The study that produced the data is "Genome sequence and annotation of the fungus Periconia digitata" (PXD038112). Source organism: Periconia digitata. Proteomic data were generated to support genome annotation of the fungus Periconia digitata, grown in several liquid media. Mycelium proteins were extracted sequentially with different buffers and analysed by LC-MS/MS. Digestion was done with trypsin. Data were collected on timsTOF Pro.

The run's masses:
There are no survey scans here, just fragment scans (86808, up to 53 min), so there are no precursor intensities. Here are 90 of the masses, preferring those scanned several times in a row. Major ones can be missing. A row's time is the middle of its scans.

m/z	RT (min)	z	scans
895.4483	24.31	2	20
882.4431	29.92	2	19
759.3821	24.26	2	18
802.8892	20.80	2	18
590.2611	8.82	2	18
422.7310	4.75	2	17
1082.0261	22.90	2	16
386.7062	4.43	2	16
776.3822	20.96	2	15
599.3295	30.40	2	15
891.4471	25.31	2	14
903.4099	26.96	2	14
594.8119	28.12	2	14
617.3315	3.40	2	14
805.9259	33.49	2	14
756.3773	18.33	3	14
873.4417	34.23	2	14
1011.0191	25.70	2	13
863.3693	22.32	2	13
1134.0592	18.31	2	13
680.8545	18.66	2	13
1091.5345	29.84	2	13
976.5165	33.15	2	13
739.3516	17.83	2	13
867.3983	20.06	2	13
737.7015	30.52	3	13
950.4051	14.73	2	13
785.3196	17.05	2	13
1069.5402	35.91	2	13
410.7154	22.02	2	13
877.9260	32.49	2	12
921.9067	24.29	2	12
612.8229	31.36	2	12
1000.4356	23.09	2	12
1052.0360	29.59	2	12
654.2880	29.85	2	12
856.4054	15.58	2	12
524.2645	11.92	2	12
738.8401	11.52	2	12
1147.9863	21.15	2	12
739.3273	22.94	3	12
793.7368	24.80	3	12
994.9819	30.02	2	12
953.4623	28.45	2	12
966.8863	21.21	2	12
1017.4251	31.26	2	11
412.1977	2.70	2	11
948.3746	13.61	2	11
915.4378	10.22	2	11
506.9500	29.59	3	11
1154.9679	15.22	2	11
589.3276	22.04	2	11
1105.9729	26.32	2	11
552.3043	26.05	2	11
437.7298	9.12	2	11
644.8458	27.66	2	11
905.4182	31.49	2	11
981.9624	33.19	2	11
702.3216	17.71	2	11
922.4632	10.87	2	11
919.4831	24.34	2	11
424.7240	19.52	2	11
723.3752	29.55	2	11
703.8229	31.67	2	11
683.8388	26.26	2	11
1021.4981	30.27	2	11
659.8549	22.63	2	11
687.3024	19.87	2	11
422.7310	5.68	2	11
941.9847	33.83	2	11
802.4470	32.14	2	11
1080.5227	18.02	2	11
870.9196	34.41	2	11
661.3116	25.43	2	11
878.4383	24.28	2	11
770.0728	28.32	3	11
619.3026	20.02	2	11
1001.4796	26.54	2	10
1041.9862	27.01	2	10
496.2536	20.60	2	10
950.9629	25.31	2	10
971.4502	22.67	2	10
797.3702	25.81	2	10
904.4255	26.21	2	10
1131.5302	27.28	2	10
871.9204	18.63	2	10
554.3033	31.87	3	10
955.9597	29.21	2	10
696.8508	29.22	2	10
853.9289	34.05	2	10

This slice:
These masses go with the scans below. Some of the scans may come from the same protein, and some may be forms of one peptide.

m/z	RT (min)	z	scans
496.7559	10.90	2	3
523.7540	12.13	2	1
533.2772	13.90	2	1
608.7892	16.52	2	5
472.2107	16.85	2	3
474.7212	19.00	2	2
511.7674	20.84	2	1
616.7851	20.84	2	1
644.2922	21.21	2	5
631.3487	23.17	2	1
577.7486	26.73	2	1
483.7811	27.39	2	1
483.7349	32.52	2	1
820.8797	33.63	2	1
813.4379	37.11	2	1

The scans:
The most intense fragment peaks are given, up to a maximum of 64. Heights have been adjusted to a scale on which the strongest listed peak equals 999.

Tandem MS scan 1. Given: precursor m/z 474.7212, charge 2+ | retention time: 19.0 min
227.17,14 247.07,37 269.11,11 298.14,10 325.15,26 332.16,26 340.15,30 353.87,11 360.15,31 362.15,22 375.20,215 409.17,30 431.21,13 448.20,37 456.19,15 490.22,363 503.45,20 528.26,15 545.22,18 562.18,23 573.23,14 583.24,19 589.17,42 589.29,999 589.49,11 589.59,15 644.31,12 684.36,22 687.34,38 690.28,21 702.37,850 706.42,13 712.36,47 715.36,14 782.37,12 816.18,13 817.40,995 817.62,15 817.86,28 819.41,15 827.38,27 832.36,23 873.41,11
Matched peaks: 375.20 (y3) | 490.22 (y4) | 589.29 (y5) | 702.37 (y6) | 817.40 (y7) | 360.15 (b3) | 684.36 (y6-H2O) | 332.16 (a3)
Rank 1: MDLVDAER
Confidence: 0.99

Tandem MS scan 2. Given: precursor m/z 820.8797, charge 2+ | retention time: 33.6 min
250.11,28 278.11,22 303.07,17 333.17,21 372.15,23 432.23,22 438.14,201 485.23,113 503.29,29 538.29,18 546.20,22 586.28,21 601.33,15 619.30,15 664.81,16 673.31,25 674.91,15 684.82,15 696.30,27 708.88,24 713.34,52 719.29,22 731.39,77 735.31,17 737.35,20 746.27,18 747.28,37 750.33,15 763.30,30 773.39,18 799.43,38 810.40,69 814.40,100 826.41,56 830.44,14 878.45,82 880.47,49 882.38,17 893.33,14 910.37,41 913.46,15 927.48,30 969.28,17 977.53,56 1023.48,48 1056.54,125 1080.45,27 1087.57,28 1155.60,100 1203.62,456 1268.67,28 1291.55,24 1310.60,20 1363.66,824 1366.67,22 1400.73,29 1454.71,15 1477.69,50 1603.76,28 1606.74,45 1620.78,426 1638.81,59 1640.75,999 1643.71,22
Matched peaks: 333.17 (y3) | 432.23 (y4) | 503.29 (y5) | 731.39 (y7) | 878.45 (y8) | 977.53 (y9) | 1203.62 (y11) | 1363.66 (y12) | 1477.69 (y13) | 438.14 (b3) | 763.30 (b6) | 910.37 (b7) | 673.31 (y12-H2O²⁺) | 746.27 (b6-NH3) | 893.33 (b7-NH3) | 1291.55 (b11-NH3) | 250.11 (a2) | 735.31 (a6) | 882.38 (a7) | 1640.75 (p)
Rank 1: YNC(+57.02)PEVFLDAVADK
Confidence: 0.99
Apparently also in the isolation window: DGQAIVELPEDLGQR (2+), giving 713.34 (b7) | 814.40 (y7) | 927.48 (y8) | 1155.60 (y10)

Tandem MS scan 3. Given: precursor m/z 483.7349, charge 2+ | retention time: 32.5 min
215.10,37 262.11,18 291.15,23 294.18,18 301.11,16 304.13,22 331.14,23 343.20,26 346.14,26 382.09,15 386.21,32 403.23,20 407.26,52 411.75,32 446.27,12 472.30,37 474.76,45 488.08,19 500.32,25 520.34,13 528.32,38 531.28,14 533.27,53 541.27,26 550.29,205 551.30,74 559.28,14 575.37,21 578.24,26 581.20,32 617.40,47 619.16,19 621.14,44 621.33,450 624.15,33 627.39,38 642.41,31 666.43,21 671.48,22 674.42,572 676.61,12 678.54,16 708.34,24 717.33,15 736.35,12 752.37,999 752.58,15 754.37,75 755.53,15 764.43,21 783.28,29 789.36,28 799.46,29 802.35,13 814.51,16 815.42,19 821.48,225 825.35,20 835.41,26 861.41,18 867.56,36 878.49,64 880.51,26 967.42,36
Matched peaks: 403.23 (y3) | 550.29 (y4) | 621.33 (y5) | 752.37 (y6) | 215.10 (b2) | 346.14 (b3) | 386.21 (y3-NH3) | 533.27 (y4-NH3)
Rank 1: DVMAFIDR
Confidence: 0.98

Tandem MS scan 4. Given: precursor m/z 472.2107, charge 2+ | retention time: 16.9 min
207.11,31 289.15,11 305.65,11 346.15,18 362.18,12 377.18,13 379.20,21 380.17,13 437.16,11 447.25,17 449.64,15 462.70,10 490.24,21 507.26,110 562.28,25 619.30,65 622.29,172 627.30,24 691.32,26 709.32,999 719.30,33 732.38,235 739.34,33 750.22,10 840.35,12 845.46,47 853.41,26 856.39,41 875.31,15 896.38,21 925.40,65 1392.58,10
Matched peaks: 379.20 (y3) | 507.26 (y4) | 622.29 (y5) | 709.32 (y6) | 856.39 (y7) | 437.16 (b4) | 362.18 (y3-NH3) | 490.24 (y4-NH3) | 346.15 (y6-H2O²⁺) | 207.11 (a2)
Rank 1: SFSDQFGR
Confidence: 0.99

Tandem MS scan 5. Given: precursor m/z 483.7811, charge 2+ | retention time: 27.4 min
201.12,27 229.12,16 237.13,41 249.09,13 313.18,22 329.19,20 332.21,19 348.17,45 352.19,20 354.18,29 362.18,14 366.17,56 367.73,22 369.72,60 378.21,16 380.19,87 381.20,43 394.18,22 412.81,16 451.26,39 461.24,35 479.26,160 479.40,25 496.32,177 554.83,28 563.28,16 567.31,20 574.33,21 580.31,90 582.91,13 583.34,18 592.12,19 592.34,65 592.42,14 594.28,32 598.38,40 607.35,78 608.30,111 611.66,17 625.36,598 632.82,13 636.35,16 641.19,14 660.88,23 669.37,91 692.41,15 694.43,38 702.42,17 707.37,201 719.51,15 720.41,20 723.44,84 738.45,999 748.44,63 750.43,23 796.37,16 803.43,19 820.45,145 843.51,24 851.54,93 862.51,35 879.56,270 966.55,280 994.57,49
Matched peaks: 496.32 (y4) | 625.36 (y5) | 313.18 (y5²⁺) | 738.45 (y6) | 369.72 (y6²⁺) | 851.54 (y7) | 229.12 (b2) | 608.30 (b5) | 707.37 (b6) | 354.18 (b6²⁺) | 820.45 (b7) | 607.35 (y5-H2O) | 201.12 (a2) | 966.55 (p) | 362.18 (int. LEH-H2O) | 366.17 (int. EHV) | 380.19 (int. LEH) | 479.26 (int. LEHV)
Rank 1: DLLEHVLK
Confidence: 0.95

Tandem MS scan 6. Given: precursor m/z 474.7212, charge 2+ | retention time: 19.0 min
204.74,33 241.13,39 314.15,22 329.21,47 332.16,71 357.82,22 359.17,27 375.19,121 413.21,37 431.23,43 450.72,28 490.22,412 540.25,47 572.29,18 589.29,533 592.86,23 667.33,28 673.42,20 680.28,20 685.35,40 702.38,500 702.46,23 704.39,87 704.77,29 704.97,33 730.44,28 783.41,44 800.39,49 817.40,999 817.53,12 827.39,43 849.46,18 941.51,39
The same precursor as scan 1 and at about the same time. The peaks in common include that scan's y3, y4, y5, y6 and y7.
Matched peaks: 375.19 (y3) | 490.22 (y4) | 589.29 (y5) | 702.38 (y6) | 817.40 (y7) | 685.35 (y6-NH3) | 332.16 (a3)
Rank 1: MDLVDAER
Confidence: 0.99

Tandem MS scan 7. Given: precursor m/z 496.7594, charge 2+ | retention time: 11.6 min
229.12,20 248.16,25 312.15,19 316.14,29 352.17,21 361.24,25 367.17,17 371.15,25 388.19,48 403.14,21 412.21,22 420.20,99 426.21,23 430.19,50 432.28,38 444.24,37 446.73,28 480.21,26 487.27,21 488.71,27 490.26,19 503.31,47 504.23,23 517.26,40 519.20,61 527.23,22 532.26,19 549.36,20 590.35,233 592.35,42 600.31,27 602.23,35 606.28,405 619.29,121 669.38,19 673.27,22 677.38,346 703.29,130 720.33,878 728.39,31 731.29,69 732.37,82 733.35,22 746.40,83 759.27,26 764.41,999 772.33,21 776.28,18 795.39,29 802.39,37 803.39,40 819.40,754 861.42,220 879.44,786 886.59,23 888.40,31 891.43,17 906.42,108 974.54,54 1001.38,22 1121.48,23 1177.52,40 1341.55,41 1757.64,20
Matched peaks: 248.16 (y2) | 361.24 (y3) | 432.28 (y4) | 503.31 (y5) | 590.35 (y6) | 677.38 (y7) | 764.41 (y8) | 879.44 (y9) | 229.12 (b2) | 316.14 (b3) | 746.40 (y8-H2O) | 861.42 (y9-H2O)
Rank 1: LDSSSAALTK
Confidence: 0.99
Apparently also in the isolation window: SSVNWSDAK (2+), giving 420.20 (y4) | 606.28 (y5) | 720.33 (y6) | 819.40 (y7) | 906.42 (y8)

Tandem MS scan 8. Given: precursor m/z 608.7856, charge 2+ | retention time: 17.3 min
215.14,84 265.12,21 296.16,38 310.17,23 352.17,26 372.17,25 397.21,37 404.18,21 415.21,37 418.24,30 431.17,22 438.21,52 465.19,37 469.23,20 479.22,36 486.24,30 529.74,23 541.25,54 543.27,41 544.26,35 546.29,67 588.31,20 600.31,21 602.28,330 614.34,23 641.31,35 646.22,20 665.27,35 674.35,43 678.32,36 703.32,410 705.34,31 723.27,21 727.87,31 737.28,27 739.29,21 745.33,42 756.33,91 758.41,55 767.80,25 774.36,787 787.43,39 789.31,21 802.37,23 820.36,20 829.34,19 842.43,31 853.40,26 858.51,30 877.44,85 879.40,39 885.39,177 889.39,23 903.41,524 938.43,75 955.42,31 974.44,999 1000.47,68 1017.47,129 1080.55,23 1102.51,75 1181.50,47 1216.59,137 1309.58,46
Matched peaks: 310.17 (y2) | 602.28 (y4) | 703.32 (y5) | 352.17 (y5²⁺) | 774.36 (y6) | 903.41 (y7) | 974.44 (y8) | 544.26 (y9²⁺) | 885.39 (y7-H2O) | 479.22 (y8-NH3²⁺) | 296.16 (b3-H2O) | 889.39 (b8-H2O) | 215.14 (a2) | 465.19 (int. EATY)
Rank 1: ELAEATYEYK
Confidence: 0.98

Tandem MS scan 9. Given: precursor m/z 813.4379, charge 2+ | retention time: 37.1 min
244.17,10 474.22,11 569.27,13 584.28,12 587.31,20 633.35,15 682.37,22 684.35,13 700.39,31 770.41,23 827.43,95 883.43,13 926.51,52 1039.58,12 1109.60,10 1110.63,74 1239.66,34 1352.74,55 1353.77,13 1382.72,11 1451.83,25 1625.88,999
Matched peaks: 244.17 (y2) | 633.35 (y5) | 770.41 (y6) | 827.43 (y7) | 926.51 (y8) | 1039.58 (y9) | 1110.63 (y10) | 1239.66 (y11) | 1352.74 (y12) | 1451.83 (y13) | 587.31 (b6) | 700.39 (b7) | 1382.72 (b13) | 682.37 (b7-H2O) | 1625.88 (p)
Rank 1: SSVLEAIVGHEFLPK
Confidence: 0.99

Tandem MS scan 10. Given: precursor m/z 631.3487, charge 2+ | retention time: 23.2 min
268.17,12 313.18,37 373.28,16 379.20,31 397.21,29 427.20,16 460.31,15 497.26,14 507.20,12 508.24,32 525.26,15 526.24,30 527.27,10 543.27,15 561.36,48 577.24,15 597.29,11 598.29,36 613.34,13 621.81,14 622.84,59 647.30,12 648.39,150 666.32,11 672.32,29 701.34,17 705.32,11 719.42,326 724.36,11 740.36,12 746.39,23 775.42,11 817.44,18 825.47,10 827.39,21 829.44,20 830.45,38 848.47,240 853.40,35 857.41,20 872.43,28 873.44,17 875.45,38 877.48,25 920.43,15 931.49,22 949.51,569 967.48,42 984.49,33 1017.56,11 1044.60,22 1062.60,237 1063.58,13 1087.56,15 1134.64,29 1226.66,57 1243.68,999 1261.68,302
Matched peaks: 373.28 (y3) | 460.31 (y4) | 561.36 (y5) | 648.39 (y6) | 719.42 (y7) | 848.47 (y8) | 949.51 (y9) | 1062.60 (y10) | 313.18 (b3) | 543.27 (b5) | 701.34 (b7) | 830.45 (y8-H2O) | 931.49 (y9-H2O) | 1044.60 (y10-H2O) | 397.21 (b4-NH3) | 525.26 (b5-H2O) | 526.24 (b5-NH3) | 597.29 (b6-NH3) | 984.49 (b10-H2O) | 622.84 (p-NH3²⁺)
Rank 1: QAITEASTSILK
Confidence: 0.99

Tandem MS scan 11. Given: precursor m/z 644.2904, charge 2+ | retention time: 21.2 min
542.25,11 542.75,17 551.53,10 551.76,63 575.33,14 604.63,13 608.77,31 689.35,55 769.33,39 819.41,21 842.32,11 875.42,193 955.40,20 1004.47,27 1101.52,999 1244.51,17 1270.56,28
Matched peaks: 689.35 (y5) | 875.42 (y7) | 1004.47 (y8) | 1101.52 (y9) | 608.77 (y10²⁺) | 842.32 (b8) | 955.40 (b9) | 542.25 (y9-H2O²⁺) | 542.75 (y9-NH3²⁺)
Rank 1: ADPEGEDQIWK
Confidence: 0.99

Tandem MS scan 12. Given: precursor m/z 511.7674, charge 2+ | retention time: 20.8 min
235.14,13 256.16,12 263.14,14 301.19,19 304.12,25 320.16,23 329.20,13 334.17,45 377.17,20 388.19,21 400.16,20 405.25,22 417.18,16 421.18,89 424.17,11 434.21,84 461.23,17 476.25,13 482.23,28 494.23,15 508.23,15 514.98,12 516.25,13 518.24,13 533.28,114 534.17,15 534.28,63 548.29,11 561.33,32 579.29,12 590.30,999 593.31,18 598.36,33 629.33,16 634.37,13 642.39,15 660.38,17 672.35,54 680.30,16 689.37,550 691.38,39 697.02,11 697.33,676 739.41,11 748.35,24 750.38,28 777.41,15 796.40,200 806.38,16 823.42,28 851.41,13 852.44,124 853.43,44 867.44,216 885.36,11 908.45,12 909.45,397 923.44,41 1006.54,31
Matched peaks: 434.21 (y3) | 533.28 (y4) | 590.30 (y5) | 689.37 (y6) | 852.44 (y7) | 909.45 (y8) | 334.17 (b3) | 417.18 (y3-NH3) | 672.35 (y6-NH3) | 235.14 (int. YV-CO) | 256.16 (int. VGV) | 263.14 (int. YV) | 320.16 (int. GYV)
Rank 1: LGYVGVVC(+57.02)R
Confidence: 0.99

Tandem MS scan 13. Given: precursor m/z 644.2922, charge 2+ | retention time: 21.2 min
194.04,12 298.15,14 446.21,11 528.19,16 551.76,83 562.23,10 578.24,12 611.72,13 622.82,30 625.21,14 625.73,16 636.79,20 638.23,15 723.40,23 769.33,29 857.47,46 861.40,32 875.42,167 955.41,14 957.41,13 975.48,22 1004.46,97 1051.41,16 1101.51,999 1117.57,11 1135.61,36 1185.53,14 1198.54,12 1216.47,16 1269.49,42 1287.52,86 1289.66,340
Same precursor as scan 11 and at about the same time. Shared peaks include scan 11's b9, y7, y8 and y9.
Matched peaks: 875.42 (y7) | 1004.46 (y8) | 1101.51 (y9) | 955.41 (b9) | 1198.54 (y10-H2O)
Rank 1: ADPEGEDQIWK
Confidence: 0.90

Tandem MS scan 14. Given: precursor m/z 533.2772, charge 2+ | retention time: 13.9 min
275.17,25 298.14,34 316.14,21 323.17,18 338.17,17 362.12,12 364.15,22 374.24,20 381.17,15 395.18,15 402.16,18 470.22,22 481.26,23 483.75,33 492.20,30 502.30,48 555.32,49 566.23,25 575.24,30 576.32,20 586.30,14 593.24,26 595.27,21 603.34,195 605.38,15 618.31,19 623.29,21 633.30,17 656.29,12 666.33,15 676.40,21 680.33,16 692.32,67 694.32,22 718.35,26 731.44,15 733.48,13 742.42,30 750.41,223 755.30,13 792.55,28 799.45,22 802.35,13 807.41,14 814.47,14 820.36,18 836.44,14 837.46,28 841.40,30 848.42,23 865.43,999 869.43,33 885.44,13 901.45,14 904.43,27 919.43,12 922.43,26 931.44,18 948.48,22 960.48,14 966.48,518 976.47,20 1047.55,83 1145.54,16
Matched peaks: 275.17 (y2) | 374.24 (y3) | 502.30 (y4) | 603.34 (y5) | 750.41 (y6) | 865.43 (y7) | 966.48 (y8) | 483.75 (y8²⁺) | 316.14 (b3) | 692.32 (b6) | 848.42 (y7-NH3) | 948.48 (y8-H2O) | 298.14 (b3-H2O) | 901.45 (b8-H2O) | 364.15 (int. TDF)
Rank 1: VTDFTQVQK
Confidence: 0.99

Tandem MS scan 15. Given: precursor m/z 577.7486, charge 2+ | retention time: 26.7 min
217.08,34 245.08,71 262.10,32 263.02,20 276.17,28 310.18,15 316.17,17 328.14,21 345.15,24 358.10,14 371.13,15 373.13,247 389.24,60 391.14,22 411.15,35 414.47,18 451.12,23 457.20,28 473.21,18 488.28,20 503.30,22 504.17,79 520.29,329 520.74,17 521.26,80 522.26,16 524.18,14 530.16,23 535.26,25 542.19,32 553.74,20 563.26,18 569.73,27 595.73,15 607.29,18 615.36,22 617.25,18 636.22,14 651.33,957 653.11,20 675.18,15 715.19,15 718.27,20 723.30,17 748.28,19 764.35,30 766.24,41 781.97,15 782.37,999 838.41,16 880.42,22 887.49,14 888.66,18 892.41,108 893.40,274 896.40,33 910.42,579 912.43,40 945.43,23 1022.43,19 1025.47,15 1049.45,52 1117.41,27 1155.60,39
Matched peaks: 276.17 (y2) | 389.24 (y3) | 520.29 (y4) | 651.33 (y5) | 782.37 (y6) | 910.42 (y7) | 373.13 (b3) | 504.17 (b4) | 766.24 (b6) | 764.35 (y6-H2O) | 892.41 (y7-H2O) | 893.40 (y7-NH3) | 1022.43 (y8-NH3) | 217.08 (a2)
Rank 1: DEQMMMLTR
Confidence: 0.99

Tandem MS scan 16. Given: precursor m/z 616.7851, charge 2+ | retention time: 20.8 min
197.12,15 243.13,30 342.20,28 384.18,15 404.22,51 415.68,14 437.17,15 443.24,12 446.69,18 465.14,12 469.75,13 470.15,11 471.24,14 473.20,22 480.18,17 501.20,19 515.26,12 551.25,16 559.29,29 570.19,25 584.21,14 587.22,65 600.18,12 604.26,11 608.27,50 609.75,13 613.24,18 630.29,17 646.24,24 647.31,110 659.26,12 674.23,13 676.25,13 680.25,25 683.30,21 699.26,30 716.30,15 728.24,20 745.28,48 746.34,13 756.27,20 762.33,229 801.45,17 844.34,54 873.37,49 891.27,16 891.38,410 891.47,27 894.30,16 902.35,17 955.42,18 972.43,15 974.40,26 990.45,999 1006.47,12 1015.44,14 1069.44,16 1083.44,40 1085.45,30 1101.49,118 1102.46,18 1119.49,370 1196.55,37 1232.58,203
Matched peaks: 404.22 (y3) | 647.31 (y5) | 762.33 (y6) | 891.38 (y7) | 990.45 (y8) | 1119.49 (y9) | 243.13 (b2) | 342.20 (b3) | 471.24 (b4) | 1015.44 (b8) | 515.26 (y4-H2O) | 630.29 (y5-NH3) | 873.37 (y7-H2O) | 972.43 (y8-H2O) | 1101.49 (y9-H2O) | 1102.46 (y9-NH3) | 551.25 (y9-H2O²⁺) | 1069.44 (b9-NH3) | 443.24 (a4) | 608.27 (p-NH3²⁺)
Rank 1: IEVEDNEWAK
Confidence: 0.99

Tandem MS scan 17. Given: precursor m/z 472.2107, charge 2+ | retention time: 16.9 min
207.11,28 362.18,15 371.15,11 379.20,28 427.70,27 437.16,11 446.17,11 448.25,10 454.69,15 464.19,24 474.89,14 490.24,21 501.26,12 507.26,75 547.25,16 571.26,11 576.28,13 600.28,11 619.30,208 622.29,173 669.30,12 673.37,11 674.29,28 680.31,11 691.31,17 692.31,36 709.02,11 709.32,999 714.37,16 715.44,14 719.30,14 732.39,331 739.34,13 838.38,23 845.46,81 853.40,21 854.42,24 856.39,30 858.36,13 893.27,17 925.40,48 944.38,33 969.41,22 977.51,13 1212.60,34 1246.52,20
The same precursor as scan 4 and at about the same time. Recurring here: scan 4's b4, y3, y4, y5, y6 and y7.
Matched peaks: 379.20 (y3) | 507.26 (y4) | 622.29 (y5) | 709.32 (y6) | 856.39 (y7) | 437.16 (b4) | 362.18 (y3-NH3) | 490.24 (y4-NH3) | 691.31 (y6-H2O) | 838.38 (y7-H2O) | 207.11 (a2)
Rank 1: SFSDQFGR
Confidence: 0.99

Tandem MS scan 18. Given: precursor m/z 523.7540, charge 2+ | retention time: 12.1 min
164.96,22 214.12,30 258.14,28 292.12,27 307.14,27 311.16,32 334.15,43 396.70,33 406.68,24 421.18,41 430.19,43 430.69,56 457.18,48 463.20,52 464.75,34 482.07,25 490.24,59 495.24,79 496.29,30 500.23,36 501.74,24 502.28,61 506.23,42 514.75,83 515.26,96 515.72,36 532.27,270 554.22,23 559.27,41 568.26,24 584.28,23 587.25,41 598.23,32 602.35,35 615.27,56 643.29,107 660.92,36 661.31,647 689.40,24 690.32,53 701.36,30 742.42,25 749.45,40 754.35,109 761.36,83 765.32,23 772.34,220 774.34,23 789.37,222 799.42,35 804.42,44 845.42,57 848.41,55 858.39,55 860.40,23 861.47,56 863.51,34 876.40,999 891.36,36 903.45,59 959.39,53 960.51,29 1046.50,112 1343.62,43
Matched peaks: 532.27 (y4) | 661.31 (y5) | 789.37 (y6) | 876.40 (y7) | 495.24 (y8²⁺) | 258.14 (b3) | 643.29 (y5-H2O) | 772.34 (y6-NH3) | 858.39 (y7-H2O) | 430.19 (y7-NH3²⁺) | 514.75 (p-H2O²⁺) | 1046.50 (p)
Rank 1: GLSQEEIDR
Confidence: 0.99

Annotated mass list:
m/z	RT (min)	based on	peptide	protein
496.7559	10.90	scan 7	LDSSSAALTK	dynamin GTPase (A0A9W4UQB1)
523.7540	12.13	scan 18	GLSQEEIDR	dynamin GTPase (A0A9W4UQB1)
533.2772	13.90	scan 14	VTDFTQVQK	dynamin GTPase (A0A9W4UQB1)
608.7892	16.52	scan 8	ELAEATYEYK	dynamin GTPase (A0A9W4UQB1)
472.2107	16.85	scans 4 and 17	SFSDQFGR	dynamin GTPase (A0A9W4UQB1)
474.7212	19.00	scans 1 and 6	MDLVDAER	dynamin GTPase (A0A9W4UQB1)
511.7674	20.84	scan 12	LGYVGVVC(+57.02)R	dynamin GTPase (A0A9W4UQB1)
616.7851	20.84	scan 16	IEVEDNEWAK	dynamin GTPase (A0A9W4UQB1)
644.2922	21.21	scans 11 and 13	ADPEGEDQIWK	dynamin GTPase (A0A9W4UQB1)
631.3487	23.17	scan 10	QAITEASTSILK	dynamin GTPase (A0A9W4UQB1)
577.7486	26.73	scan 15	DEQMMMLTR	dynamin GTPase (A0A9W4UQB1)
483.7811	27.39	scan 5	DLLEHVLK	dynamin GTPase (A0A9W4UQB1)
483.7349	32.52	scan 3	DVMAFIDR	dynamin GTPase (A0A9W4UQB1)
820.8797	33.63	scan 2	YNC(+57.02)PEVFLDAVADK	dynamin GTPase (A0A9W4UQB1)
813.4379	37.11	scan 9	SSVLEAIVGHEFLPK	dynamin GTPase (A0A9W4UQB1)

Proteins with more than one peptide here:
- Scans 1, 2, 3, 4, 5, 6, 7, 8, 9, 10, 11, 12, 13, 14, 15, 16, 17 and 18: 15 peptides of dynamin GTPase (PDIGIT_LOCUS14191, A0A9W4UQB1). These scans cover residues 219-227, 261-275, 310-318, 424-431, 445-453, 528-537, 564-571, 618-628, 631-640, 676-687, 708-717, 752-759, 818-831, 863-871 and 890-897 of its 930 residues.